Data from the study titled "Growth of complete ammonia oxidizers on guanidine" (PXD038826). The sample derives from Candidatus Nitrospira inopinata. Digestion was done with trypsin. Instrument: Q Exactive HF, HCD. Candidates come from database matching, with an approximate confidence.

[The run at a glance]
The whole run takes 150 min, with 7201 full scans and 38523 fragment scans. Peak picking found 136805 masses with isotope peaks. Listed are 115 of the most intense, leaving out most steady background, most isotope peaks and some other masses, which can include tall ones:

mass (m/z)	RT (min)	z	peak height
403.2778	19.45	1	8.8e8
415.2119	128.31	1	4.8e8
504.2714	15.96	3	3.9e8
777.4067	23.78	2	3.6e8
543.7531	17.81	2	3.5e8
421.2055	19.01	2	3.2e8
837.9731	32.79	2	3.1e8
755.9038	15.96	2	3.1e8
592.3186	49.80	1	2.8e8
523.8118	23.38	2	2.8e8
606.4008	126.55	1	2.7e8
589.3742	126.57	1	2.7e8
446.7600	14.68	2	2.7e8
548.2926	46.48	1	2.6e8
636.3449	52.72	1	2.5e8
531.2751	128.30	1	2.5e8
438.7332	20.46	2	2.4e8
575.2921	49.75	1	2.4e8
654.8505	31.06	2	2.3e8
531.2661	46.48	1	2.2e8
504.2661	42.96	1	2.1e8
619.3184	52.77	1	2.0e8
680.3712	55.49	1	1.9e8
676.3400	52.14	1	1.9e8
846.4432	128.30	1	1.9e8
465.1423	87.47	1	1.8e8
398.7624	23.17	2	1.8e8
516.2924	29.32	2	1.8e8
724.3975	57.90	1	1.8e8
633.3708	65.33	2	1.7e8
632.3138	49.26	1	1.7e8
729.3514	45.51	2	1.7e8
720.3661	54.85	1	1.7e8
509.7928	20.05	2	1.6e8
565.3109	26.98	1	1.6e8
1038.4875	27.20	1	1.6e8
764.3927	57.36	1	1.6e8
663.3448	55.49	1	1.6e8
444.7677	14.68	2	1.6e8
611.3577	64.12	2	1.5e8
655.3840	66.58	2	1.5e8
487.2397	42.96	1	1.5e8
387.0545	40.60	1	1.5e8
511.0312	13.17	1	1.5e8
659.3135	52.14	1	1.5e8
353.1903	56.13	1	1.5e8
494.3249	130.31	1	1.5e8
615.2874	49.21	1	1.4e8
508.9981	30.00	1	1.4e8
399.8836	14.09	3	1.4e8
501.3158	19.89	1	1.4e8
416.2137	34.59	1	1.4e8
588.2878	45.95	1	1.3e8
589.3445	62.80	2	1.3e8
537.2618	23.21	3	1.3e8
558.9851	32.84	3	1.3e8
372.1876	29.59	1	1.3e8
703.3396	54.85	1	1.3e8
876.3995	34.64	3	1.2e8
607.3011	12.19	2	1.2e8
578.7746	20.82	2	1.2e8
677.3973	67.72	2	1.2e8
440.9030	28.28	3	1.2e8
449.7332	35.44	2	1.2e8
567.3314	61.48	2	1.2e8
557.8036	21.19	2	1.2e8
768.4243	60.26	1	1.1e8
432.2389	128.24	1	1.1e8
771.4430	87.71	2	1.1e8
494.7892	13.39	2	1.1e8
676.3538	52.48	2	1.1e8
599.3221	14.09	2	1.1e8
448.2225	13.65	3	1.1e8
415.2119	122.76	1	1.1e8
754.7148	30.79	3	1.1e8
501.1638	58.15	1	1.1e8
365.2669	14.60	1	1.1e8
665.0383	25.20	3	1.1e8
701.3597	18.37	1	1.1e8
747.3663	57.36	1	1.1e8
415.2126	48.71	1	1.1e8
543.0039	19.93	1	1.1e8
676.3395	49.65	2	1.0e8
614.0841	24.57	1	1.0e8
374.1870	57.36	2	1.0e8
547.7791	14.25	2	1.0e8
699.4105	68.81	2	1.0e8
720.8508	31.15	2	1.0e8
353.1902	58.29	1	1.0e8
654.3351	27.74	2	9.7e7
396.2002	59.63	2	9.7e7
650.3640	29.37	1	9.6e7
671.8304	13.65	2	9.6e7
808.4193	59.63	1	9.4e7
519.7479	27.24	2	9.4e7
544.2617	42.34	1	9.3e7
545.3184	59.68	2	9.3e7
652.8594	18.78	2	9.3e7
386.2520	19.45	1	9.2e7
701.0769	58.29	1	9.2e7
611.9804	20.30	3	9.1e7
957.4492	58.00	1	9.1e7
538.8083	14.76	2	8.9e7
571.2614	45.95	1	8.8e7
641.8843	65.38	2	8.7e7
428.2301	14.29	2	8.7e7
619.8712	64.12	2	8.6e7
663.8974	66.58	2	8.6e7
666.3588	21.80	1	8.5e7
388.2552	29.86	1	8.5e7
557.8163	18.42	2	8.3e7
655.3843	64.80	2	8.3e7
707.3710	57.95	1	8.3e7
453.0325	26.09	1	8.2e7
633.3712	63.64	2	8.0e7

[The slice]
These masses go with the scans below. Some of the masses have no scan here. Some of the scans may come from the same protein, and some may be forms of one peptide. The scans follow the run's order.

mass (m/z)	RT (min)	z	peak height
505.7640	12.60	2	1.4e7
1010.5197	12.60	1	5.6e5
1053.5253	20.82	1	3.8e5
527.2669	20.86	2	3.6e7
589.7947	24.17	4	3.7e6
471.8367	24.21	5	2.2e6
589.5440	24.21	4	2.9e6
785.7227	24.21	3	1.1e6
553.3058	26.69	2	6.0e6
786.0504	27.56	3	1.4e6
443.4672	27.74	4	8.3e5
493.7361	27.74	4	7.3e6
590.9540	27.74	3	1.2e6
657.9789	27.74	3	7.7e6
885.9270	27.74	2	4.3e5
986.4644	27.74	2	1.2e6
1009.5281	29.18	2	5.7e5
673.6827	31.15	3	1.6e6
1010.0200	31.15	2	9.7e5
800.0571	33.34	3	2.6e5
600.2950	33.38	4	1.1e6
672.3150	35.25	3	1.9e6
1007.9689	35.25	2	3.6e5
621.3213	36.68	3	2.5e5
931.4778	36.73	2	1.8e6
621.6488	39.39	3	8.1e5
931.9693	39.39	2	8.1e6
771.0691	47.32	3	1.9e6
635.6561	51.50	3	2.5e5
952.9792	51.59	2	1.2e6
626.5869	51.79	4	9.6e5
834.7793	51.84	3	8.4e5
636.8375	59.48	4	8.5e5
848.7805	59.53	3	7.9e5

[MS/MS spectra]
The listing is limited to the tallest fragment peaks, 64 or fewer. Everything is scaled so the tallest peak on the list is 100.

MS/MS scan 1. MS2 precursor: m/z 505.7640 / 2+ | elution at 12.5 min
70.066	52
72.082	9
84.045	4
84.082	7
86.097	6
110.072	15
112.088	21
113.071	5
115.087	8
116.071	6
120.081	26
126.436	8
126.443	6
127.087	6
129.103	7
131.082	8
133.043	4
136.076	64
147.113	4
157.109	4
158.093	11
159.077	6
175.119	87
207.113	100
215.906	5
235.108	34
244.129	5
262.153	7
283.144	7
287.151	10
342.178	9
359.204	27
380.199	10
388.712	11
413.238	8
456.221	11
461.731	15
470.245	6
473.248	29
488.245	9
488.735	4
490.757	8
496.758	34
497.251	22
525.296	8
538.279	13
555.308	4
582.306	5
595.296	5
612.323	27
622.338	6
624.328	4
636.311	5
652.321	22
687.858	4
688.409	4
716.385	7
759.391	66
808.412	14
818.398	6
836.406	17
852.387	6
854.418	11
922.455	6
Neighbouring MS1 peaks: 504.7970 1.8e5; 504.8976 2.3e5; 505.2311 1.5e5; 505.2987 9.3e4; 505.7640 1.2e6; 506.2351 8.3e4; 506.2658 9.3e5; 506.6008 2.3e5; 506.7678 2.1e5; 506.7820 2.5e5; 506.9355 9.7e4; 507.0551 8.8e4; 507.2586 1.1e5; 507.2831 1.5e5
Call: AYFRNPSR 99%
Marked peaks:
207.113	a2
175.119	y1
759.391	y6-NH3
136.076	immonium Y
70.066	immonium P
235.108	b2
496.758	prec-H2O^2+
473.248	y4
359.204	y3
612.323	y5-NH3
120.081	immonium F
652.321	b5
497.251	prec-NH3^2+
112.088	immonium R-NH3
836.406	b7
461.731	y7-NH3^2+
808.412	a7
538.279	b4
158.093	y1-NH3
456.221	y4-NH3
388.712	y6^2+
380.199	y6-NH3^2+
342.178	y3-NH3
262.153	y2
922.455	y7-NH3
818.398	b7-H2O
470.245	y7^2+
624.328	a5
157.109	y1-H2O

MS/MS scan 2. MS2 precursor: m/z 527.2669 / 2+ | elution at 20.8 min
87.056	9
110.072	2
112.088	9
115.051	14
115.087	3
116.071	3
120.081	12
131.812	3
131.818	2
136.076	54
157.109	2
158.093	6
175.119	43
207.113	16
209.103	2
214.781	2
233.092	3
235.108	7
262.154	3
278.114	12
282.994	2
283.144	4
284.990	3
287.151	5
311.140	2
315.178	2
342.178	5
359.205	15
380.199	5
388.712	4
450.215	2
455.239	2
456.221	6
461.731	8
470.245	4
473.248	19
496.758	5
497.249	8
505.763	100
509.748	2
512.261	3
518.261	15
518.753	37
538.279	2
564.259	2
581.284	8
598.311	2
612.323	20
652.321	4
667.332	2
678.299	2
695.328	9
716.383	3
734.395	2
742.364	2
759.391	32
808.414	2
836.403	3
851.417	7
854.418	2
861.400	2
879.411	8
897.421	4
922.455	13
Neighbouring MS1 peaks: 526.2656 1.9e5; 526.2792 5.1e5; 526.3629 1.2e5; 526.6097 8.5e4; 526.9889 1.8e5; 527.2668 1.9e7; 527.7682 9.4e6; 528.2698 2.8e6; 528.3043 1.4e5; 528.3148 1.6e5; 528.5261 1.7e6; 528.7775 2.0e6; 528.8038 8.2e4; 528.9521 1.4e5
Relative to scan 1, the neutral mass is about 43.01 Da heavier. Recurring here: scan 1's y1, y2, y3, y4, y6^2+ and y7^2+. Moved by the same mass: scan 1's b2 to 278.114, b4 to 581.284, b5 to 695.328, b7 to 879.411.
Call: (carb)-AYFRNPSR 90%
Marked peaks:
136.076	immonium Y
175.119	y1
518.753	prec-NH3^2+
759.391	y6-NH3
612.323	y5-NH3
473.248	y4
359.205	y3
518.261	prec-H2O^2+
115.051	b1
922.455	y7-NH3
120.081	immonium F
278.114	b2
695.328	b5
87.056	a1
112.088	immonium R-NH3
879.411	b7
581.284	b4
461.731	y7-NH3^2+
851.417	a7
158.093	y1-NH3
456.221	y4-NH3
380.199	y6-NH3^2+
342.178	y3-NH3
388.712	y6^2+
283.144	YF-CO internal
470.245	y7^2+
262.154	y2
678.299	b5-NH3
157.109	y1-H2O
667.332	a5
315.178	y5^2+
564.259	b4-NH3
455.239	y4-H2O
861.400	b7-H2O
311.140	YF internal

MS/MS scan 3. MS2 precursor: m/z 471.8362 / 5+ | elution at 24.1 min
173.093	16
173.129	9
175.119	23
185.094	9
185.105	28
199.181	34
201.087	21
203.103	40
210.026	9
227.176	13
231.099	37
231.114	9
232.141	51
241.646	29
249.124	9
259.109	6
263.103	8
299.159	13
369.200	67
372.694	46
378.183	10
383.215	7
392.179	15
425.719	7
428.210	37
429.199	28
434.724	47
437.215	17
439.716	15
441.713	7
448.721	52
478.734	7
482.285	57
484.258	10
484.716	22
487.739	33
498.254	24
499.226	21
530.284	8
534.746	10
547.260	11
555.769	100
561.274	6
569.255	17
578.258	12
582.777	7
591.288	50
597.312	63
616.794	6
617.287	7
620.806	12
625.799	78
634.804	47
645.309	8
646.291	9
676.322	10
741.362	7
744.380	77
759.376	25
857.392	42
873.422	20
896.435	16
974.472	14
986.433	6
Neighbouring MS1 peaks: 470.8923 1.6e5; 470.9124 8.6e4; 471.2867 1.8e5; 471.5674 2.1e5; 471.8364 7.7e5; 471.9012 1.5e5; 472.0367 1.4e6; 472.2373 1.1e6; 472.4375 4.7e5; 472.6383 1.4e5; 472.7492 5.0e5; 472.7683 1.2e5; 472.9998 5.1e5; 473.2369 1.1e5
Call: INRNSSSHVDASLTEFDLHGR 99%
Marked peaks:
555.769	b10^2+
625.799	b12-H2O^2+
744.380	y6
369.200	y3
597.312	y5
482.285	y4
448.721	b8^2+
232.141	y2
591.288	b11^2+
634.804	b12^2+
372.694	y6^2+
203.103	TE-CO internal
428.210	y7-H2O^2+
231.099	TE internal
487.739	y8^2+
241.646	y4^2+
185.105	y3^2+
759.376	b7
498.254	b9^2+
175.119	y1
873.422	y7
437.215	y7^2+
896.435	b8
439.716	b8-H2O^2+
974.472	y8
299.159	y5^2+
547.260	b10-NH3^2+
263.103	FD internal
582.777	b11-NH3^2+
741.362	b7-H2O
478.734	y8-H2O^2+

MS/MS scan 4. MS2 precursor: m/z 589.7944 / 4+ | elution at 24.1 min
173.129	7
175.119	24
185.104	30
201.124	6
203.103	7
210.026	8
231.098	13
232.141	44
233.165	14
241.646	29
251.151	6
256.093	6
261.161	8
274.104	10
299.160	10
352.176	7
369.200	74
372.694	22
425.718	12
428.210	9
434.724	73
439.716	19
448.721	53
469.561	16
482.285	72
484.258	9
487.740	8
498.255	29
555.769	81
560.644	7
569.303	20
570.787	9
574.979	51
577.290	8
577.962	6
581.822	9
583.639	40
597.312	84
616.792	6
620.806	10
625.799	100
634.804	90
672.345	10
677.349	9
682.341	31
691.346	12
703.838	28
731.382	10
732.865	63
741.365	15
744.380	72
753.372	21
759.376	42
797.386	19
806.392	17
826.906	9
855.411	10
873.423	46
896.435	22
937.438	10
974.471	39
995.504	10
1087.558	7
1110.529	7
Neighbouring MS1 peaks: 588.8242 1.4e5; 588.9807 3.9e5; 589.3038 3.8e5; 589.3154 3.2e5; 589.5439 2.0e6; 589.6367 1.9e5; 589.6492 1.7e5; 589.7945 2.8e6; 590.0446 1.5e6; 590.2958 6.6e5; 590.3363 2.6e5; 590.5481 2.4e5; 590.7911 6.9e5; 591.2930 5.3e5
Call: INRNSSSHVDASLTEFDLHGR selected as M+1 99%
Marked peaks:
625.799	b12-H2O^2+
634.804	b12^2+
597.312	y5
555.769	b10^2+
369.200	y3
744.380	y6
482.285	y4
732.865	b14-H2O^2+
448.721	b8^2+
873.423	y7
232.141	y2
759.376	b7
974.471	y8
682.341	b13-H2O^2+
185.104	y3^2+
498.255	b9^2+
241.646	y4^2+
175.119	y1
896.435	b8
372.694	y6^2+
439.716	b8-H2O^2+
797.386	b15-H2O^2+
806.392	b15^2+
741.365	b7-H2O
231.098	TE internal
691.346	b13^2+
731.382	a7
855.411	y7-H2O
937.438	b17^2+
672.345	b6
299.160	y5^2+
274.104	DAS internal
995.504	b9
428.210	y7-H2O^2+
487.740	y8^2+
173.129	SL-CO internal
1087.558	y9
203.103	TE-CO internal
352.176	y3-NH3
1110.529	b10
256.093	DAS-H2O internal
201.124	SL internal
251.151	LH internal

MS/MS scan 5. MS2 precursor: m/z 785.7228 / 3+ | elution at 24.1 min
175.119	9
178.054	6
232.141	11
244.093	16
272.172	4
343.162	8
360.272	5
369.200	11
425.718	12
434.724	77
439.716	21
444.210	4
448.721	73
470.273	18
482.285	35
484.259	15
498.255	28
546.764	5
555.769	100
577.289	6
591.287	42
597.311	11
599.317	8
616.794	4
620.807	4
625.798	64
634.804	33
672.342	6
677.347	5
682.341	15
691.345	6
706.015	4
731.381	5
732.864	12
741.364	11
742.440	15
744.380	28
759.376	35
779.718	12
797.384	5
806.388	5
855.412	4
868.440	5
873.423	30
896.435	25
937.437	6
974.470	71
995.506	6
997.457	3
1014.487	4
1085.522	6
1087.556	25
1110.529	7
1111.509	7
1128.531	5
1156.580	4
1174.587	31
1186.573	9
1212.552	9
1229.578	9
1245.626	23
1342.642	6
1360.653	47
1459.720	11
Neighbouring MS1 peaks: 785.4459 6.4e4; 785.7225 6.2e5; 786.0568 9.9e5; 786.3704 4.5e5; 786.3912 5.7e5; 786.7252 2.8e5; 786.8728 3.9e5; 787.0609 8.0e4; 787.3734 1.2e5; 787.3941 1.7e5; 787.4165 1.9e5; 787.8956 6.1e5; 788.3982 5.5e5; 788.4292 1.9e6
Same neutral mass as scan 3, in a different charge state and at about the same time. Recurring here: scan 3's y1, y2, y3, y4, y5, y6, y7 and y8.
Call: INRNSSSHVDASLTEFDLHGR 99%
Marked peaks:
555.769	b10^2+
448.721	b8^2+
974.470	y8
625.798	b12-H2O^2+
1360.653	y12
591.287	b11^2+
759.376	b7
482.285	y4
634.804	b12^2+
1174.587	y10
873.423	y7
498.255	b9^2+
744.380	y6
896.435	b8
1087.556	y9
1245.626	y11
439.716	b8-H2O^2+
682.341	b13-H2O^2+
779.718	prec-H2O^3+
732.864	b14-H2O^2+
232.141	y2
1459.720	y13
597.311	y5
369.200	y3
741.364	b7-H2O
175.119	y1
1110.529	b10
691.345	b13^2+
937.437	b17^2+
995.506	b9
1342.642	y12-H2O
672.342	b6
806.388	b15^2+
546.764	b10-H2O^2+
731.381	a7
868.440	a8
797.384	b15-H2O^2+
1156.580	y10-H2O
855.412	y7-H2O

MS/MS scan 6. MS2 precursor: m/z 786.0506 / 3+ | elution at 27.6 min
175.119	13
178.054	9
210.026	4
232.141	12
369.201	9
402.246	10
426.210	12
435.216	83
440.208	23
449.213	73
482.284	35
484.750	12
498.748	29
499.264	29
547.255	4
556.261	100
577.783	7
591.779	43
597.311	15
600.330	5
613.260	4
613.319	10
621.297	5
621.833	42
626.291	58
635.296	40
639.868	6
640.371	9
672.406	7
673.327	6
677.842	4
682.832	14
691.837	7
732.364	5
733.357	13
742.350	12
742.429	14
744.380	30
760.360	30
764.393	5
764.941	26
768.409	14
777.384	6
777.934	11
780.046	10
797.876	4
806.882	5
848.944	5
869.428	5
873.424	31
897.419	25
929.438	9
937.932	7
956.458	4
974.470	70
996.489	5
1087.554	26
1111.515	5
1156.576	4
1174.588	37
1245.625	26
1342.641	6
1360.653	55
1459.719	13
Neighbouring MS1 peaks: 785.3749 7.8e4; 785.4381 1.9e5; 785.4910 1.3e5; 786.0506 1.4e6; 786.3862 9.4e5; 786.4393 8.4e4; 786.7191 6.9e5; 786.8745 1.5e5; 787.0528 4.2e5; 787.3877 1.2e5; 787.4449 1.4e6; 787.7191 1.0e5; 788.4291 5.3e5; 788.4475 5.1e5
Relative to scan 5, the neutral mass is about 0.98 Da heavier. Recurring here: that scan's y6, y7, y8, y9, y10, y11, y12 and y13. Shifted by that mass, divided by the ion's charge: scan 5's b6 to 673.327, b7 to 760.360, b8 to 897.419, b8^2+ to 449.213, b9 to 996.489.
Call: INRN(deam)SSSHVDASLTEFDLHGR 75% / IN(deam)RNSSSHVDASLTEFDLHGR 20%
Marked peaks (best match):
556.261	b10^2+
449.213	b8^2+
974.470	y8
626.291	b12-H2O^2+
1360.653	y12
591.779	b11^2+
635.296	b12^2+
1174.588	y10
482.284	y4
873.424	y7
760.360	b7
744.380	y6
498.748	b9^2+
499.264	b4
1245.625	y11
1087.554	y9
897.419	b8
440.208	b8-H2O^2+
597.311	y5
682.832	b13-H2O^2+
175.119	y1
1459.719	y13
733.357	b14-H2O^2+
232.141	y2
780.046	prec-H2O^3+
369.201	y3
929.438	y17^2+
691.837	b13^2+
937.932	b17^2+
1342.641	y12-H2O
673.327	b6
1111.515	b10
869.428	a8
806.882	b15^2+
996.489	b9
732.364	a7
1156.576	y10-H2O
797.876	b15-H2O^2+
547.255	b10-H2O^2+
956.458	y8-H2O

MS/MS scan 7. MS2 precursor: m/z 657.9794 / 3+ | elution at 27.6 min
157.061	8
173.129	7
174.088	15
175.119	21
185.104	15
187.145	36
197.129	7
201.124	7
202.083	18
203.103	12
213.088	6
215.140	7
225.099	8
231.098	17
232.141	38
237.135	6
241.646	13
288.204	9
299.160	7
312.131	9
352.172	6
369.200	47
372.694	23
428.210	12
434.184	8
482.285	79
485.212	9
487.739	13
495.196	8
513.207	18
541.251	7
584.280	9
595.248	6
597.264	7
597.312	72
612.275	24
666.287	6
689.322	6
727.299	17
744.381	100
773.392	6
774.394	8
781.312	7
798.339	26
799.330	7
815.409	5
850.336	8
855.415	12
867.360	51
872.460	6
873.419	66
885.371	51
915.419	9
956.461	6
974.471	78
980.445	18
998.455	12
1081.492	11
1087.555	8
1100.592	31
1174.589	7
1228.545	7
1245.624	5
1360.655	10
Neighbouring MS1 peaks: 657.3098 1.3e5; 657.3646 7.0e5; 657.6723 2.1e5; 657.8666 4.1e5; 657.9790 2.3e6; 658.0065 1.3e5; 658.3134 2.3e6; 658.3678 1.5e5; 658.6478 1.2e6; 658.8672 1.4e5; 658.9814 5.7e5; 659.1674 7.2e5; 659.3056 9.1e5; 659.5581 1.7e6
Relative to scan 3, the neutral mass is about 383.23 Da lighter. The peaks in common include scan 3's y4^2+, y5, y5^2+, y6, y6^2+, y7, y8 and y8^2+. Shifted by that mass: that scan's b8 to 513.207 (b5 here).
Call: NSSSHVDASLTEFDLHGR 99%
Marked peaks:
744.381	y6
482.285	y4
974.471	y8
597.312	y5
873.419	y7
867.360	b9-H2O
885.371	b9
369.200	y3
232.141	y2
187.145	LT-CO internal
798.339	b8
612.275	b6
372.694	y6^2+
175.119	y1
202.083	b2
513.207	b5
980.445	b10-H2O
231.098	TE internal
727.299	b7
174.088	a2
185.104	y3^2+
241.646	y4^2+
487.739	y8^2+
998.455	b10
855.415	y7-H2O
203.103	TE-CO internal
428.210	y7-H2O^2+
1081.492	b11-H2O
1360.655	y12
312.131	SSH internal
485.212	a5
584.280	a6
434.184	b9-H2O^2+
225.099	SH internal
495.196	b5-H2O
1087.555	y9
299.160	y5^2+
215.140	LT internal
541.251	b11-H2O^2+
781.312	b8-NH3
197.129	LT-H2O internal
1174.589	y10
1228.545	b12
173.129	SL-CO internal
201.124	SL internal
237.135	HV internal
213.088	TE-H2O internal
956.461	y8-H2O
352.172	y3-NH3
595.248	b6-NH3
1245.624	y11

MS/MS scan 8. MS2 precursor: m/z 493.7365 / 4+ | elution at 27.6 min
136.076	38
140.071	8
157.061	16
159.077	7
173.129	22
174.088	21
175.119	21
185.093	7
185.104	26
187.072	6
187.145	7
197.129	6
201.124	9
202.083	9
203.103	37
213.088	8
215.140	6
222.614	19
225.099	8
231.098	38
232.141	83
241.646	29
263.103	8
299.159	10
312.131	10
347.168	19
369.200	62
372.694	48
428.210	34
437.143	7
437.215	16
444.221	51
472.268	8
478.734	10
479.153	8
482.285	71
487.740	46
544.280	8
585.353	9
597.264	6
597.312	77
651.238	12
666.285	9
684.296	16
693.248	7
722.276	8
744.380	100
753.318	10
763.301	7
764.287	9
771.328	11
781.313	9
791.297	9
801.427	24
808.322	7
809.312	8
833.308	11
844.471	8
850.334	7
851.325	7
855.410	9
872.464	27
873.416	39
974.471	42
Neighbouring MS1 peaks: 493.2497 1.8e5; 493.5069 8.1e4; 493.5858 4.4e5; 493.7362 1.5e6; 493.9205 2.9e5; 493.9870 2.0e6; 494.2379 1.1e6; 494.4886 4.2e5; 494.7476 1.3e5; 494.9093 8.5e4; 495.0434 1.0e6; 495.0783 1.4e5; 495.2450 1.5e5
Same neutral mass as scan 7, in a different charge state and at about the same time. Recurring here: scan 7's y4^2+, y5, y5^2+, y6, y6^2+, y7, y8 and y8^2+.
Call: NSSSHVDASLTEFDLHGR 99%
Marked peaks:
744.380	y6
232.141	y2
597.312	y5
482.285	y4
369.200	y3
372.694	y6^2+
487.740	y8^2+
974.471	y8
873.416	y7
231.098	TE internal
203.103	TE-CO internal
428.210	y7-H2O^2+
241.646	y4^2+
185.104	y3^2+
173.129	SL-CO internal
174.088	a2
175.119	y1
437.215	y7^2+
299.159	y5^2+
312.131	SSH internal
478.734	y8-H2O^2+
781.313	b8-NH3
202.083	b2
855.410	y7-H2O
201.124	SL internal
213.088	TE-H2O internal
225.099	SH internal
263.103	FD internal
544.280	y9^2+
159.077	AS internal
187.145	LT-CO internal
215.140	LT internal
187.072	DA internal
197.129	LT-H2O internal

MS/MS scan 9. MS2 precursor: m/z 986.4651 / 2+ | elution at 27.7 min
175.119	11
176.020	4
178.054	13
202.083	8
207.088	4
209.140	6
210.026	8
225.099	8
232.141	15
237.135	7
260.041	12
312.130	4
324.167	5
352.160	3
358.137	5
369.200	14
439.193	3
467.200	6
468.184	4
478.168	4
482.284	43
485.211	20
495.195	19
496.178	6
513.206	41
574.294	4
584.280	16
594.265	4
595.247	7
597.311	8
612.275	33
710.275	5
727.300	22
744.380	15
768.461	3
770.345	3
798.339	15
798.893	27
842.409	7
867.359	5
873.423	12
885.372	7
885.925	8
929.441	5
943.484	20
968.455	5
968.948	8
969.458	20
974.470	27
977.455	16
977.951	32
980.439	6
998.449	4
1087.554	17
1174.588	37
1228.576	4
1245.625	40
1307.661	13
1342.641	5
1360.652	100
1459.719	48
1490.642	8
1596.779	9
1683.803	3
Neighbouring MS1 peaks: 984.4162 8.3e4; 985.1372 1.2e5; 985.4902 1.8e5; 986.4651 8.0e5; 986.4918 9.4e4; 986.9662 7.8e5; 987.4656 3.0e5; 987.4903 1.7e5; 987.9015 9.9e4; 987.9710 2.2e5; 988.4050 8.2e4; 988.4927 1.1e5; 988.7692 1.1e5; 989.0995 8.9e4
Same neutral mass as scan 7, at another charge and at about the same time. Recurring here: that scan's y5, y6, y7, y8, y9, y10, y11 and y12.
Call: NSSSHVDASLTEFDLHGR 99%
Marked peaks:
1360.652	y12
1459.719	y13
482.284	y4
513.206	b5
1245.625	y11
1174.588	y10
612.275	b6
977.951	prec-NH3^2+
974.470	y8
798.893	y14^2+
727.300	b7
485.211	a5
495.195	b5-H2O
1087.554	y9
977.455	prec-H2O^2+
584.280	a6
232.141	y2
744.380	y6
798.339	b8
369.200	y3
873.423	y7
175.119	y1
1596.779	y14
1490.642	b14
202.083	b2
885.925	y16^2+
597.311	y5
225.099	SH internal
237.135	HV internal
885.372	b9
842.409	y15^2+
595.247	b6-NH3
496.178	b5-NH3
980.439	b10-H2O
209.140	HV-CO internal
1342.641	y12-H2O
710.275	b7-NH3
929.441	y17^2+
324.167	SHV internal
358.137	b4-H2O
867.359	b9-H2O
594.265	b6-H2O
998.449	b10
312.130	SSH internal
207.088	SH-H2O internal
352.160	HVD internal
770.345	a8
439.193	SHVD internal
1683.803	y15

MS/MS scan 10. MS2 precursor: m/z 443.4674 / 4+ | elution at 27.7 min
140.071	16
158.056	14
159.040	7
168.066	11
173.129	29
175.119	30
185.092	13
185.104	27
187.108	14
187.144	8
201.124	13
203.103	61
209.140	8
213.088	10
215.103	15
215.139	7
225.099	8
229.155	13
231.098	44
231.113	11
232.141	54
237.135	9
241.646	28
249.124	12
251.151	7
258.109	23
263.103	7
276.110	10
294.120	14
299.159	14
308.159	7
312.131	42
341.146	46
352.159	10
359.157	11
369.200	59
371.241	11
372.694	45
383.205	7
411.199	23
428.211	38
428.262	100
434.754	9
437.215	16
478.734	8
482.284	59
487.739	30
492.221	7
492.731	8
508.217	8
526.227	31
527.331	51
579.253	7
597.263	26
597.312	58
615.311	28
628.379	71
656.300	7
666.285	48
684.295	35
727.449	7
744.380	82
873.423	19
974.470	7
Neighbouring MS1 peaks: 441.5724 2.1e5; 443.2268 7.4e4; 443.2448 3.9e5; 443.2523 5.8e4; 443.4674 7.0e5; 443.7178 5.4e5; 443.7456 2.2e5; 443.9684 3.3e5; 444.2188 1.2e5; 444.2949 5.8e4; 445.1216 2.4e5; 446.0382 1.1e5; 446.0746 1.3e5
Relative to scan 9, the neutral mass is about 201.08 Da lighter. The two peak together, so the shorter may have broken off the longer in the ion source. Recurring here: scan 9's y1, y2, y3, y4, y5, y6, y7 and y8. Moved by the same mass: that scan's b5 to 312.131 (b3 here), b6 to 411.199 (b4 here), b7 to 526.227 (b5 here), b8 to 597.263 (b6 here), b9 to 684.295 (b7 here).
Call: SSHVDASLTEFDLHGR 99%
Marked peaks:
744.380	y6
203.103	TE-CO internal
369.200	y3
482.284	y4
597.312	y5
232.141	y2
666.285	b7-H2O
372.694	y6^2+
231.098	TE internal
312.131	b3
428.211	y7-H2O^2+
684.295	b7
526.227	b5
175.119	y1
487.739	y8^2+
173.129	SL-CO internal
241.646	y4^2+
185.104	y3^2+
597.263	b6
411.199	b4
873.423	y7
437.215	y7^2+
215.103	VD internal
294.120	b3-H2O
187.108	VD-CO internal
299.159	y5^2+
201.124	SL internal
352.159	HVD internal
213.088	TE-H2O internal
237.135	HV internal
187.144	LT-CO internal
478.734	y8-H2O^2+
225.099	SH internal
508.217	b5-H2O
209.140	HV-CO internal
215.139	LT internal
656.300	a7
263.103	FD internal
974.470	y8
383.205	a4
251.151	LH internal
579.253	b6-H2O

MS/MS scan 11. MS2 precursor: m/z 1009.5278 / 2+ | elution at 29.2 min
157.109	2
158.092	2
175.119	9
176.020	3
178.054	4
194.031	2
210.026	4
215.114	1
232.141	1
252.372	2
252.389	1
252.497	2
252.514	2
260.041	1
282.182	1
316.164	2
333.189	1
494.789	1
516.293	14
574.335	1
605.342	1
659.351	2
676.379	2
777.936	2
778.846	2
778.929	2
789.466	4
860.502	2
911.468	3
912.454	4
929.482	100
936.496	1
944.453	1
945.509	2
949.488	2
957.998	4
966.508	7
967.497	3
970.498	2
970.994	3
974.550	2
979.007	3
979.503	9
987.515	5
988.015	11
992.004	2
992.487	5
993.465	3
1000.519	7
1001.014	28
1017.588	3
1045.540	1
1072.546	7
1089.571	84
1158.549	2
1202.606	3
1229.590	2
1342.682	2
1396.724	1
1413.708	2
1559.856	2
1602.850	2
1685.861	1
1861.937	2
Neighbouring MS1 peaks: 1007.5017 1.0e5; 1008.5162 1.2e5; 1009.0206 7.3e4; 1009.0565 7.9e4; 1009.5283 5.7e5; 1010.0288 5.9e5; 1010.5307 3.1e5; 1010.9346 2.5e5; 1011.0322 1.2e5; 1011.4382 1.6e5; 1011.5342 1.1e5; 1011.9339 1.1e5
Call: RAYTIAIANDPSGNGAITGR 99%
Marked peaks:
929.482	y10
1089.571	b10
1001.014	prec-NH3^2+
175.119	y1
1072.546	b10-NH3
1000.519	prec-H2O^2+
789.466	b7
912.454	y10-NH3
911.468	y10-H2O
1229.590	y13
1861.937	y19
1413.708	y15
157.109	y1-H2O
860.502	b8
676.379	b6
974.550	b9
1158.549	y12
659.351	b6-NH3
316.164	y3-NH3
158.092	y1-NH3
1342.682	y14
232.141	y2
215.114	y2-NH3
1685.861	b17
574.335	y6
333.189	y3
605.342	b5

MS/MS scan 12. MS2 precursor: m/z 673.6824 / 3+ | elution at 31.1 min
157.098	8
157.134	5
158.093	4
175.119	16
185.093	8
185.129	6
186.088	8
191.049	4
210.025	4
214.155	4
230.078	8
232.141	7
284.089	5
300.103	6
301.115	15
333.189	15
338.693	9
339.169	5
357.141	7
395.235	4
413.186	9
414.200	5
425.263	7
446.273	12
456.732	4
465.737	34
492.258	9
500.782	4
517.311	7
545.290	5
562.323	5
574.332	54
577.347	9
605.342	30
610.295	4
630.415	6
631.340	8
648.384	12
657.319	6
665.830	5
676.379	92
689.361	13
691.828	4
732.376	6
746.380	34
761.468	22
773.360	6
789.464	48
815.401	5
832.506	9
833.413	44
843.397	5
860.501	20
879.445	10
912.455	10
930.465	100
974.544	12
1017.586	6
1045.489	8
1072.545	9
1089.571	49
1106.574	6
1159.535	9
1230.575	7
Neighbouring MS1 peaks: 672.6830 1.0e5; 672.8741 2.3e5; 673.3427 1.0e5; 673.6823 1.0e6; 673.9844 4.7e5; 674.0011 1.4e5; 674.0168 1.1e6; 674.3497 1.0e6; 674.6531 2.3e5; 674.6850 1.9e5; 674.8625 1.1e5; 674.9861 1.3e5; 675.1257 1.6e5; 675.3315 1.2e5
Relative to scan 11, this peptide measures about 0.98 Da heavier. Recurring here: that scan's b7, b8, b9, b10, y1, y2, y3 and y6. Shifted by that mass: scan 11's y10 to 930.465, y12 to 1159.535, y13 to 1230.575.
Call: RAYTIAIANDPSGN(deam)GAITGR 99%
Marked peaks:
930.465	y10
676.379	b6
574.332	y6
1089.571	b10
789.464	b7
833.413	y9
465.737	y10^2+
746.380	y8
605.342	b5
761.468	a7
860.501	b8
175.119	y1
301.115	AND internal
333.189	y3
689.361	y7
648.384	a6
974.544	b9
446.273	y4
912.455	y10-H2O
338.693	b6^2+
832.506	a8
1159.535	y12
577.347	a5
1072.545	b10-NH3
492.258	b4
230.078	ND internal
157.098	PS-CO internal
186.088	AN internal
185.093	PS internal
1045.489	y11
232.141	y2
357.141	DPSG internal
1230.575	y13
517.311	y5
185.129	IA internal
545.290	b10^2+
157.134	IA-CO internal
414.200	IAND internal
815.401	y9-H2O
456.732	y10-H2O^2+
395.235	b7^2+
158.093	y1-NH3

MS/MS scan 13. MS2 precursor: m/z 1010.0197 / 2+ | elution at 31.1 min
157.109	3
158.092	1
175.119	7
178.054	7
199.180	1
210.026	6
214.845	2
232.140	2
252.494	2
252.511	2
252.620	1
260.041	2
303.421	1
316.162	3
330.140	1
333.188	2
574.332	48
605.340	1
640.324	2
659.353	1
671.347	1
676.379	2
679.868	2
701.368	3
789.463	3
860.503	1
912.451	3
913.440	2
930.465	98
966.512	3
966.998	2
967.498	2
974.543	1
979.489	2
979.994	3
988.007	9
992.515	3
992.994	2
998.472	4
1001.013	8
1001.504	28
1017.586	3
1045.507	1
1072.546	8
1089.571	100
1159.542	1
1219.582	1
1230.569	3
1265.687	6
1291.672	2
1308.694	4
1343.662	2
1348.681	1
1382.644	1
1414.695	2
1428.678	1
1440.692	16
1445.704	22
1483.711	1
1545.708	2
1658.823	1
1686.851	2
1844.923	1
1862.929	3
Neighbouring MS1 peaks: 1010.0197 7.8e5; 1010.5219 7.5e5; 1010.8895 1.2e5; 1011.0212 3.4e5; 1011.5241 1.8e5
The same neutral mass as scan 12, in a different charge state and at about the same time. The peaks in common include scan 12's b10, y1, y2, y3, y6, y10, y12 and y13.
Call: RAYTIAIANDPSGN(deam)GAITGR 99%
Marked peaks:
1089.571	b10
930.465	y10
574.332	y6
1001.504	prec-NH3^2+
1445.704	b14
1001.013	prec-H2O^2+
1072.546	b10-NH3
175.119	y1
789.463	b7
1230.569	y13
1862.929	y19
157.109	y1-H2O
316.162	y3-NH3
912.451	y10-H2O
913.440	y10-NH3
333.188	y3
1414.695	y15
676.379	b6
1343.662	y14
1686.851	b17
232.140	y2
974.543	b9
1428.678	b14-NH3
671.347	y7-H2O
605.340	b5
860.503	b8
1159.542	y12
659.353	b6-NH3
158.092	y1-NH3
1844.923	b19

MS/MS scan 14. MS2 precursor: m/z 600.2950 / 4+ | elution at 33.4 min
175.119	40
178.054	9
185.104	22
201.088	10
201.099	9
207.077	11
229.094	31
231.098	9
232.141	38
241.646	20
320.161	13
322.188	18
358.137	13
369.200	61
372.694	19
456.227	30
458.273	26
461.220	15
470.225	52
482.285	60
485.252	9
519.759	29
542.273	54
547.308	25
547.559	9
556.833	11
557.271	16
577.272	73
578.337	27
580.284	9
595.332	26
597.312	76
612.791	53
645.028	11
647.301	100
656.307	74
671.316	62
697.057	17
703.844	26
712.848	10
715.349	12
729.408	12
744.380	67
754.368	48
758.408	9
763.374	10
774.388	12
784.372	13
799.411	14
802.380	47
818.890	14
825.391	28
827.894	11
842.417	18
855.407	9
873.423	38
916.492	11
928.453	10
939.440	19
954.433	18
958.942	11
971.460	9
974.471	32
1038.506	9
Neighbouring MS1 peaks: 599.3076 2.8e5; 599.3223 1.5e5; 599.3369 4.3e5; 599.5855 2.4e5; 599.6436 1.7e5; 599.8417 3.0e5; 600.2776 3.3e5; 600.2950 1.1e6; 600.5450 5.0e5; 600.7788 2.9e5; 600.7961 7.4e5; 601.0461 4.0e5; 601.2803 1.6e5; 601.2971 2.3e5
Against scan 5, this peptide measures about 43.00 Da heavier. Recurring here: that scan's y1, y2, y3, y4, y5, y6, y7 and y8. Moved by the same mass, divided by the ion's charge: that scan's b6 to 715.349, b7 to 802.380, b8 to 939.440, b8^2+ to 470.225, b9 to 1038.506.
Call: (carb)-INRNSSSHVDASLTEFDLHGR 85%
Marked peaks:
647.301	b12-H2O^2+
597.312	y5
656.307	b12^2+
577.272	b10^2+
744.380	y6
369.200	y3
482.285	y4
612.791	b11^2+
470.225	b8^2+
754.368	b14-H2O^2+
802.380	b7
175.119	y1
232.141	y2
873.423	y7
974.471	y8
519.759	b9^2+
703.844	b13-H2O^2+
185.104	y3^2+
241.646	y4^2+
372.694	y6^2+
939.440	b8
842.417	y15^2+
461.220	b8-H2O^2+
818.890	b15-H2O^2+
784.372	b7-H2O
715.349	b6
774.388	a7
958.942	b17^2+
827.894	b15^2+
763.374	b14^2+
712.848	b13^2+
231.098	TE internal
580.284	y5-NH3
855.407	y7-H2O
1038.506	b9

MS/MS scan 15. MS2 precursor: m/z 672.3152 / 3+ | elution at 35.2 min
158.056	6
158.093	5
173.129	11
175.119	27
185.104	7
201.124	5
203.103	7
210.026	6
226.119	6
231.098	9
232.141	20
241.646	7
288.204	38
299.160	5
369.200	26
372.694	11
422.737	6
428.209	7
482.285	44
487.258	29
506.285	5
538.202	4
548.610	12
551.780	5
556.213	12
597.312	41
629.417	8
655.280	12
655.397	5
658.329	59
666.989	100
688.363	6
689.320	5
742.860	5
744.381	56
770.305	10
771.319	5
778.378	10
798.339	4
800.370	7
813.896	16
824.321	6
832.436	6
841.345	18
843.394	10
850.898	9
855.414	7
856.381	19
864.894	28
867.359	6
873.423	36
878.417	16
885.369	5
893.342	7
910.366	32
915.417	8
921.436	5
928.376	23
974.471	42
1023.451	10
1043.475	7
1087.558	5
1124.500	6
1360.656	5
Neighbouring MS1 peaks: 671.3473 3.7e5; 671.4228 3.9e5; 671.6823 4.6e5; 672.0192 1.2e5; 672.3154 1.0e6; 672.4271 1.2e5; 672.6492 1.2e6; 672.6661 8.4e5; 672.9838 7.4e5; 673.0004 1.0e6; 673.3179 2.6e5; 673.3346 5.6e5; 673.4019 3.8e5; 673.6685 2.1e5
Relative to scan 8, the neutral mass is about 43.01 Da heavier. The peaks in common include that scan's y4, y4^2+, y5, y5^2+, y6, y6^2+, y7 and y8.
Call: (carb)-NSSSHVDASLTEFDLHGR 90%
Marked peaks:
744.381	y6
482.285	y4
974.471	y8
597.312	y5
873.423	y7
910.366	b9-H2O
175.119	y1
369.200	y3
928.376	b9
232.141	y2
841.345	b8
655.280	b6
556.213	b5
173.129	SL-CO internal
372.694	y6^2+
770.305	b7
1023.451	b10-H2O
231.098	TE internal
855.414	y7-H2O
185.104	y3^2+
241.646	y4^2+
428.209	y7-H2O^2+
203.103	TE-CO internal
158.056	b1
1124.500	b11-H2O
824.321	b8-NH3
201.124	SL internal
1360.656	y12
158.093	y1-NH3
299.160	y5^2+
1087.558	y9
538.202	b5-H2O

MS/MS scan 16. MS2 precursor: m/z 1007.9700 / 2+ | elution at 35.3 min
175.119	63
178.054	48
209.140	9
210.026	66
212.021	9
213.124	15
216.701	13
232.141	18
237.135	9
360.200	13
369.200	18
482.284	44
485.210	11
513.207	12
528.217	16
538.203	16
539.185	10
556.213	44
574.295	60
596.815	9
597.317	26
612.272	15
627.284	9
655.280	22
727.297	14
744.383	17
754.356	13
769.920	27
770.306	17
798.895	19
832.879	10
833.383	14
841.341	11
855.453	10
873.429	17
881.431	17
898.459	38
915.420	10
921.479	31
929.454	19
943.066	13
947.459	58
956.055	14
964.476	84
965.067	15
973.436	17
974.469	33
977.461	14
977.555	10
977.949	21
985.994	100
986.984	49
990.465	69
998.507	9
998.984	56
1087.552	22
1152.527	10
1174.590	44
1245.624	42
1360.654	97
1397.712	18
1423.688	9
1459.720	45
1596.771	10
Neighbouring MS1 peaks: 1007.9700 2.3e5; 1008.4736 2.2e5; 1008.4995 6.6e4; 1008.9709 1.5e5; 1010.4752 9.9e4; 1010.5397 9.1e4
Same neutral mass as scan 15, in a different charge state and at about the same time. The peaks in common include scan 15's y3, y4, y5, y6, y7, y8, y9 and y12.
Call: (carb)-NSSSHVDASLTEFDLHGR 85%
Marked peaks:
1360.654	y12
175.119	y1
1459.720	y13
556.213	b5
482.284	y4
1174.590	y10
1245.624	y11
974.469	y8
597.317	y5
1087.552	y9
655.280	b6
798.895	y14^2+
369.200	y3
232.141	y2
744.383	y6
873.429	y7
770.306	b7
538.203	b5-H2O
528.217	a5
841.341	b8
1596.771	y14
539.185	b5-NH3
627.284	a6

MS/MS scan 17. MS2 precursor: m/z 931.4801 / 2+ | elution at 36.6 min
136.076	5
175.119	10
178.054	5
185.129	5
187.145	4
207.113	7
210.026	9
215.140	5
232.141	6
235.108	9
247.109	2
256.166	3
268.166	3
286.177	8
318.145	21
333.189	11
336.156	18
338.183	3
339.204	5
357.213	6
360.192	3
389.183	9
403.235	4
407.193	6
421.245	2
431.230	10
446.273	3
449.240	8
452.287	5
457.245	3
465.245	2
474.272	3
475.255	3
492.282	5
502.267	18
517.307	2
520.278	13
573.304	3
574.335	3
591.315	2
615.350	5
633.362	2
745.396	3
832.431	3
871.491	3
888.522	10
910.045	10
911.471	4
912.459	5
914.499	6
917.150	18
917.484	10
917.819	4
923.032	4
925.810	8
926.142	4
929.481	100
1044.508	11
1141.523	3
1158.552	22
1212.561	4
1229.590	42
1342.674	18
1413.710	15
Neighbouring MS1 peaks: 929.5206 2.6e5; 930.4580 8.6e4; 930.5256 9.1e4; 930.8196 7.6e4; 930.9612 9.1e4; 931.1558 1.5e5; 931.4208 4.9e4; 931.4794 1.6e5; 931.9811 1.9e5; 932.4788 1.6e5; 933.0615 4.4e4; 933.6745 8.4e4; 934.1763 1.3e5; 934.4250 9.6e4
Relative to scan 11, this peptide measures about 156.10 Da lighter. Shared peaks include that scan's y2, y3, y6, y10, y12, y13, y14 and y15. Moved by the same mass: scan 11's b5 to 449.240 (b4 here), b6 to 520.278 (b5 here), b7 to 633.362 (b6 here).
Call: AYTIAIANDPSGNGAITGR 99%
Marked peaks:
929.481	y10
1229.590	y13
1158.552	y12
318.145	b3-H2O
336.156	b3
502.267	b5-H2O
1342.674	y14
1413.710	y15
520.278	b5
1044.508	y11
333.189	y3
431.230	b4-H2O
175.119	y1
235.108	b2
286.177	TIA internal
449.240	b4
207.113	a2
232.141	y2
492.282	a5
185.129	IA internal
615.350	b6-H2O
136.076	immonium Y
215.140	TI internal
912.459	y10-NH3
911.471	y10-H2O
187.145	TI-CO internal
1212.561	y13-NH3
446.273	y4
745.396	y8
574.335	y6
256.166	AIA internal
268.166	TIA-H2O internal
832.431	y9
1141.523	y12-NH3
421.245	a4
517.307	y5
633.362	b6
465.245	y10^2+

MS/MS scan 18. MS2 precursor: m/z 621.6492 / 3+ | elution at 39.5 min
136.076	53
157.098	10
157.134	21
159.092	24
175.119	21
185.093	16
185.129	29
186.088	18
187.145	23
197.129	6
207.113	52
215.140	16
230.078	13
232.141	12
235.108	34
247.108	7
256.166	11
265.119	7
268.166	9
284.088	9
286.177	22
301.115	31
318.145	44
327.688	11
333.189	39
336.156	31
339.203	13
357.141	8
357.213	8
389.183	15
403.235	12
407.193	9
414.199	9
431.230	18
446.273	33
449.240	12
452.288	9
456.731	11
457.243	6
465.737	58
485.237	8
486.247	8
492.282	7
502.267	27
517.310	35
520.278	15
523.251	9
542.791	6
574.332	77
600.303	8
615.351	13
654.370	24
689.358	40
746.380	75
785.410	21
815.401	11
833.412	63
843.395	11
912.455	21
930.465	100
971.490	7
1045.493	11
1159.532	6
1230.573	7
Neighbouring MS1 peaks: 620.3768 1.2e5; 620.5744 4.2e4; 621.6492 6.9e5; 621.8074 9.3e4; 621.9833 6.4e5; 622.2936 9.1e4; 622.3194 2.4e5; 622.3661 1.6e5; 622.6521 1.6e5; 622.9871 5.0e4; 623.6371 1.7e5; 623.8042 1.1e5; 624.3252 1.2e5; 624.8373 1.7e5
Relative to scan 17, the neutral mass is about 0.98 Da heavier. The peaks in common include that scan's b4, b5, y1, y2, y3, y4, y5 and y6. Shifted by that mass, divided by the ion's charge: scan 17's y8 to 746.380, y9 to 833.412, y10 to 930.465, y10^2+ to 465.737, y11 to 1045.493.
Call: AYTIAIANDPSGN(deam)GAITGR 99%
Marked peaks:
930.465	y10
574.332	y6
746.380	y8
833.412	y9
465.737	y10^2+
136.076	immonium Y
207.113	a2
318.145	b3-H2O
689.358	y7
333.189	y3
517.310	y5
235.108	b2
446.273	y4
336.156	b3
301.115	AND internal
185.129	IA internal
502.267	b5-H2O
187.145	TI-CO internal
286.177	TIA internal
157.134	IA-CO internal
912.455	y10-H2O
175.119	y1
186.088	AN internal
431.230	b4-H2O
185.093	PS internal
215.140	TI internal
520.278	b5
230.078	ND internal
615.351	b6-H2O
449.240	b4
232.141	y2
815.401	y9-H2O
456.731	y10-H2O^2+
256.166	AIA internal
1045.493	y11
157.098	PS-CO internal
523.251	y11^2+
414.199	IAND internal
268.166	TIA-H2O internal
357.141	DPSG internal
265.119	YT internal
492.282	a5
247.108	YT-H2O internal
1230.573	y13
1159.532	y12
197.129	TI-H2O internal

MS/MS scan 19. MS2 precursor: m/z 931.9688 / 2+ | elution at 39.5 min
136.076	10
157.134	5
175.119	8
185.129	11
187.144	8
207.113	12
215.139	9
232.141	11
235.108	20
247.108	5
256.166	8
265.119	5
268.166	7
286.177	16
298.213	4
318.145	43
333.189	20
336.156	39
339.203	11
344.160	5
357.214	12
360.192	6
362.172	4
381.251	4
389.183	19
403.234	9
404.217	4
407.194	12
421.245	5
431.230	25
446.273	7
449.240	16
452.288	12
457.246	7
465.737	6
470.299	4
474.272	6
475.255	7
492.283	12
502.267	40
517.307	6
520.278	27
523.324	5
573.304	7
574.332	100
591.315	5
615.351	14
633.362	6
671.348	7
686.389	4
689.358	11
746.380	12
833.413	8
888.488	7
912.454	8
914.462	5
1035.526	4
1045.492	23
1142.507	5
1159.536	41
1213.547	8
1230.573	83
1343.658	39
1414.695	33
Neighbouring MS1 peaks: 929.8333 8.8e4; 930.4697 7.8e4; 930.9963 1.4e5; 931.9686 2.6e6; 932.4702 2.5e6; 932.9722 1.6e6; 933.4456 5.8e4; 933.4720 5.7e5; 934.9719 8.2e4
Same neutral mass as scan 18, in a different charge state and at about the same time. Shared peaks include that scan's y6, y7, y8, y9, y10^2+, y11, y12 and y13.
Call: AYTIAIANDPSGN(deam)GAITGR 99%
Marked peaks:
574.332	y6
1230.573	y13
318.145	b3-H2O
1159.536	y12
502.267	b5-H2O
336.156	b3
1343.658	y14
1414.695	y15
520.278	b5
431.230	b4-H2O
1045.492	y11
333.189	y3
235.108	b2
286.177	TIA internal
449.240	b4
615.351	b6-H2O
492.283	a5
207.113	a2
746.380	y8
689.358	y7
232.141	y2
185.129	IA internal
136.076	immonium Y
215.139	TI internal
175.119	y1
187.144	TI-CO internal
1213.547	y13-NH3
912.454	y10-H2O
833.413	y9
256.166	AIA internal
268.166	TIA-H2O internal
446.273	y4
671.348	y7-H2O
633.362	b6
517.307	y5
465.737	y10^2+
421.245	a4
1142.507	y12-NH3
247.108	YT-H2O internal
157.134	IA-CO internal
265.119	YT internal
298.213	IAI internal
686.389	b7-H2O

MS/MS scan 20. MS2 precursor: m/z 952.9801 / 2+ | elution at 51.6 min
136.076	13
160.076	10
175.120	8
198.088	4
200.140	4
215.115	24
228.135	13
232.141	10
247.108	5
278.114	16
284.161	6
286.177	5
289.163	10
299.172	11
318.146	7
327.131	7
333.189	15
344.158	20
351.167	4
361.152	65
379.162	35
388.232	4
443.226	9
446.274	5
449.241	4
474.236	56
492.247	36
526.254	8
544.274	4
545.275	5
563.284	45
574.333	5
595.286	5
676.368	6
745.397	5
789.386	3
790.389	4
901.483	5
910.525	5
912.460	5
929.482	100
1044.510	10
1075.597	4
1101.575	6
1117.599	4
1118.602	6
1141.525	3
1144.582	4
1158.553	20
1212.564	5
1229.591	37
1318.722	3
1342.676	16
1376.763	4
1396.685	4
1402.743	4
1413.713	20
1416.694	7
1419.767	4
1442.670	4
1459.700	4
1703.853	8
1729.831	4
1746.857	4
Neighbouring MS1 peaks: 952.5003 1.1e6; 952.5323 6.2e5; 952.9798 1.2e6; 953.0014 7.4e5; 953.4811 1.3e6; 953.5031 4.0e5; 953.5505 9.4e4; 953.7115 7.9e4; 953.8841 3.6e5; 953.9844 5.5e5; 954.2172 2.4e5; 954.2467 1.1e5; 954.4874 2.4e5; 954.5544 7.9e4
Compared with scan 17, the neutral mass is about 43.00 Da heavier. Shared peaks include that scan's y6, y8, y10, y11, y12, y13, y14 and y15. Moved by the same mass: scan 17's b2 to 278.114, b3 to 379.162, b4 to 492.247, b5 to 563.284, b6 to 676.368.
Call: (carb)-AYTIAIANDPSGNGAITGR 90%
Marked peaks:
929.482	y10
361.152	b3-H2O
474.236	b4-H2O
563.284	b5
1229.591	y13
492.247	b4
379.162	b3
215.115	y2-NH3
1413.713	y15
1158.553	y12
278.114	b2
1342.676	y14
333.189	y3
136.076	immonium Y
299.172	IAN internal
232.141	y2
1044.510	y11
175.120	y1
327.131	NDP internal
676.368	b6
446.274	y4
286.177	TIA internal
1212.564	y13-NH3
912.460	y10-NH3
545.275	b5-H2O
574.333	y6
745.397	y8
1396.685	y15-NH3
449.241	YTIA internal
351.167	a3
1442.670	b15-NH3
1141.525	y12-NH3

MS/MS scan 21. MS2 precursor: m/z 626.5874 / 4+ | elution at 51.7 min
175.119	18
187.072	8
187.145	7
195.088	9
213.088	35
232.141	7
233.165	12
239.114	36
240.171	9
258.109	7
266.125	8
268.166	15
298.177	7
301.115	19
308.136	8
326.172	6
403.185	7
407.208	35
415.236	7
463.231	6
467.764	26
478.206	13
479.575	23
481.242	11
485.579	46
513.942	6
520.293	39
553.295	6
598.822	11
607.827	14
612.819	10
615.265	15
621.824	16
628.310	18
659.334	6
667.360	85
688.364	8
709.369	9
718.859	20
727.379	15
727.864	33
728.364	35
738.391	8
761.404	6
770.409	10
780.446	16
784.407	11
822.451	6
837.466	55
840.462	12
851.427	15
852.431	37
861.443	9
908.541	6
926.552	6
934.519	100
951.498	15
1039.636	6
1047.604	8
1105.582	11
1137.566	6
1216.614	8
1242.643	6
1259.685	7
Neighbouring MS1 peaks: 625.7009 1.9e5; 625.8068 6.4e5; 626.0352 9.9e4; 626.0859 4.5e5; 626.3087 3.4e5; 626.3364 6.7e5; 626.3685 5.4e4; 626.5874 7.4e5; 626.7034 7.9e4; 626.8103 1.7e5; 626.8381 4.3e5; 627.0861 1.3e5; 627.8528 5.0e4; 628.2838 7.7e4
Call: HTIEFVLHGAHPDIPGIFITMR selected as M+2 99%
Marked peaks:
934.519	y8
667.360	y5
837.466	y7
485.579	b13^3+
520.293	y4
852.431	b16-H2O^2+
239.114	b2
728.364	b13^2+ isotope
213.088	PD internal
407.208	y3
727.864	b13^2+
467.764	y8^2+
718.859	b13-H2O^2+
175.119	y1
628.310	b5
621.824	b11^2+
780.446	y6
727.379	b6
268.166	IPG internal
840.462	b7
1105.582	b10
481.242	b4
784.407	b14^2+
612.819	b11-H2O^2+
861.443	b16^2+
709.369	b6-H2O
195.088	HG internal
1047.604	y9
266.125	HGA internal
1259.685	y11
403.185	HGAH internal
415.236	PGIF internal
326.172	PDI internal
822.451	b7-H2O
553.295	b10^2+
1242.643	b11
463.231	b4-H2O

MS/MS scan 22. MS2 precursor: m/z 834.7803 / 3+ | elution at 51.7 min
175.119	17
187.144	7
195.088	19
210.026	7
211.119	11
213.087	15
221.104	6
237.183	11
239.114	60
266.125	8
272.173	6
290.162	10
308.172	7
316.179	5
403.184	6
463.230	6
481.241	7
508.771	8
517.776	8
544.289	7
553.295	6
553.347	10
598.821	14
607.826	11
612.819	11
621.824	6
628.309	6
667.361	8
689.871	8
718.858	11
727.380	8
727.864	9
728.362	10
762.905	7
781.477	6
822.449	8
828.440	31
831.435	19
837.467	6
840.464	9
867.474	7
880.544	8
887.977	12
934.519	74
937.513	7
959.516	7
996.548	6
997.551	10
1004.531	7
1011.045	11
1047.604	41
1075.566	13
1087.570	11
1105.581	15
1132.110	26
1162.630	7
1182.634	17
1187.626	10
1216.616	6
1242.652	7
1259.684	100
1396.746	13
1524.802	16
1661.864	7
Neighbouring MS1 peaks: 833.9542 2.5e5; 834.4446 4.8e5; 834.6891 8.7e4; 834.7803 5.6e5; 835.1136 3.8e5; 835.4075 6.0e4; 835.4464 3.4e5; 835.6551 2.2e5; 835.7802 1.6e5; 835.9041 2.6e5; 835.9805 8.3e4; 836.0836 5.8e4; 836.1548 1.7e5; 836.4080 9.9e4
Call: HTIEFVLHGAHPDIPGIFITMR selected as M+1 99%
Marked peaks:
1259.684	y11
934.519	y8
239.114	b2
1047.604	y9
828.440	prec-H2O^3+
1132.110	y20^2+
831.435	y15^2+
195.088	HG internal
175.119	y1
1182.634	y21^2+
1524.802	y14
1105.581	b10
213.087	PD internal
1396.746	y12
1075.566	y19^2+
887.977	y16^2+
1087.570	b10-H2O
612.819	b11-H2O^2+
1011.045	y18^2+
211.119	a2
718.858	b13-H2O^2+
728.362	b13^2+ isotope
840.464	b7
727.864	b13^2+
822.449	b7-H2O
667.361	y5
266.125	HGA internal
508.771	b9-H2O^2+
517.776	b9^2+
689.871	y12-H2O^2+
727.380	b6
1162.630	y10
481.241	b4
308.172	LHG internal
544.289	b10-H2O^2+
762.905	y14^2+
959.516	b8-H2O
937.513	y17^2+
1661.864	y15
463.230	b4-H2O
621.824	b11^2+
628.309	b5
553.295	b10^2+
403.184	HGAH internal
221.104	b2-H2O
837.467	y7

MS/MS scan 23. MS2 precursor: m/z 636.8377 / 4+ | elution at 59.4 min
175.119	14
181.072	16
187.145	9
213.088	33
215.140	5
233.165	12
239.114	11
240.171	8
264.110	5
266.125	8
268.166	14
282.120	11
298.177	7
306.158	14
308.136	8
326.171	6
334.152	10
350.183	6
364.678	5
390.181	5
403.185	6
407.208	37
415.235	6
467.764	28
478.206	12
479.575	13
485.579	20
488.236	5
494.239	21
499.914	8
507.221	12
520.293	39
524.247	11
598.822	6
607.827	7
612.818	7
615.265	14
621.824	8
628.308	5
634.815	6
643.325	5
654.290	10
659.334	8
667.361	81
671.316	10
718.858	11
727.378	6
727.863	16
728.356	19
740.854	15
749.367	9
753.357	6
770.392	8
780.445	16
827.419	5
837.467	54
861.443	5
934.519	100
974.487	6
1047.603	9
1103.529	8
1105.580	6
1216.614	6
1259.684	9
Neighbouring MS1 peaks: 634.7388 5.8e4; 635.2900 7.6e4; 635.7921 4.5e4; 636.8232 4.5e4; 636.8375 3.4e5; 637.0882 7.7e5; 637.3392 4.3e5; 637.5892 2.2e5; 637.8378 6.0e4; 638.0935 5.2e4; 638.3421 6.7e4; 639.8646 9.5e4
Call: (carb)-HTIEFVLHGAHPDIPGIFITMR 90%
Marked peaks:
934.519	y8
667.361	y5
837.467	y7
520.293	y4
407.208	y3
213.088	PD internal
467.764	y8^2+
181.072	b1
780.445	y6
306.158	y2
175.119	y1
268.166	IPG internal
282.120	b2
524.247	b4
671.316	b5
1047.603	y9
749.367	b13^2+
1259.684	y11
187.145	TI-CO internal
770.392	b6
499.914	b13^3+
266.125	HGA internal
326.171	PDI internal
403.185	HGAH internal
415.235	PGIF internal
264.110	b2-H2O
643.325	b11^2+
390.181	y3-NH3
215.140	TI internal

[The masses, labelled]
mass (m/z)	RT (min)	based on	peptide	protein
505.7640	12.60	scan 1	AYFRNPSR	Uncharacterized protein (A0A0S4KS99)
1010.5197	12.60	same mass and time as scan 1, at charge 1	AYFRNPSR	Uncharacterized protein (A0A0S4KS99)
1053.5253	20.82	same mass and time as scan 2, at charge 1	(carb)-AYFRNPSR	Uncharacterized protein (A0A0S4KS99)
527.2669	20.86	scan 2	(carb)-AYFRNPSR	Uncharacterized protein (A0A0S4KS99)
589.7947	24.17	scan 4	INRNSSSHVDASLTEFDLHGR selected as M+1	Uncharacterized protein (A0A0S4KS99)
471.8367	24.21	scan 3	INRNSSSHVDASLTEFDLHGR	Uncharacterized protein (A0A0S4KS99)
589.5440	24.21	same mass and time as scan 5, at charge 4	INRNSSSHVDASLTEFDLHGR	Uncharacterized protein (A0A0S4KS99)
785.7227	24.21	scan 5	INRNSSSHVDASLTEFDLHGR	Uncharacterized protein (A0A0S4KS99)
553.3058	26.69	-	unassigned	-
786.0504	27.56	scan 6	INRN(deam)SSSHVDASLTEFDLHGR (site uncertain)	Uncharacterized protein (A0A0S4KS99)
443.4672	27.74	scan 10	SSHVDASLTEFDLHGR	Uncharacterized protein (A0A0S4KS99)
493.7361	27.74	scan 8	NSSSHVDASLTEFDLHGR	Uncharacterized protein (A0A0S4KS99)
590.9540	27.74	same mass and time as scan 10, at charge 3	SSHVDASLTEFDLHGR	Uncharacterized protein (A0A0S4KS99)
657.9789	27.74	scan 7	NSSSHVDASLTEFDLHGR	Uncharacterized protein (A0A0S4KS99)
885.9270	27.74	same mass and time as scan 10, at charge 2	SSHVDASLTEFDLHGR	Uncharacterized protein (A0A0S4KS99)
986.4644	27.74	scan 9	NSSSHVDASLTEFDLHGR	Uncharacterized protein (A0A0S4KS99)
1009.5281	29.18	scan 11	RAYTIAIANDPSGNGAITGR	Uncharacterized protein (A0A0S4KS99)
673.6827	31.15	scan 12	RAYTIAIANDPSGN(deam)GAITGR	Uncharacterized protein (A0A0S4KS99)
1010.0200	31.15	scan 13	RAYTIAIANDPSGN(deam)GAITGR	Uncharacterized protein (A0A0S4KS99)
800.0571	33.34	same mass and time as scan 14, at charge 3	(carb)-INRNSSSHVDASLTEFDLHGR	Uncharacterized protein (A0A0S4KS99)
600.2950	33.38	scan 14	(carb)-INRNSSSHVDASLTEFDLHGR	Uncharacterized protein (A0A0S4KS99)
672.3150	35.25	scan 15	(carb)-NSSSHVDASLTEFDLHGR	Uncharacterized protein (A0A0S4KS99)
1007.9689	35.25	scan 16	(carb)-NSSSHVDASLTEFDLHGR	Uncharacterized protein (A0A0S4KS99)
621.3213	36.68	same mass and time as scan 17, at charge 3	AYTIAIANDPSGNGAITGR	Uncharacterized protein (A0A0S4KS99)
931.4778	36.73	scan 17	AYTIAIANDPSGNGAITGR	Uncharacterized protein (A0A0S4KS99)
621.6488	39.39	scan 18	AYTIAIANDPSGN(deam)GAITGR	Uncharacterized protein (A0A0S4KS99)
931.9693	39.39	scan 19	AYTIAIANDPSGN(deam)GAITGR	Uncharacterized protein (A0A0S4KS99)
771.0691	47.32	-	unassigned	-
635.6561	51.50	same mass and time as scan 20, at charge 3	(carb)-AYTIAIANDPSGNGAITGR	Uncharacterized protein (A0A0S4KS99)
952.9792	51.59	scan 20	(carb)-AYTIAIANDPSGNGAITGR	Uncharacterized protein (A0A0S4KS99)
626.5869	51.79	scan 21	HTIEFVLHGAHPDIPGIFITMR selected as M+2	Uncharacterized protein (A0A0S4KS99)
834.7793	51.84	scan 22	HTIEFVLHGAHPDIPGIFITMR selected as M+1	Uncharacterized protein (A0A0S4KS99)
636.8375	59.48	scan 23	(carb)-HTIEFVLHGAHPDIPGIFITMR	Uncharacterized protein (A0A0S4KS99)
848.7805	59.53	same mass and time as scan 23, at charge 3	(carb)-HTIEFVLHGAHPDIPGIFITMR	Uncharacterized protein (A0A0S4KS99)

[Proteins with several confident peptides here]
- Scans 1, 2, 3, 4, 5, 6, 7, 8, 9, 10, 11, 12, 13, 14, 15, 16, 17, 18, 19, 20, 21, 22 and 23: 7 peptides of Uncharacterized protein (NITINOP_1648, A0A0S4KS99, Candidatus Nitrospira). These scans cover residues 76-146 of its 211 residues.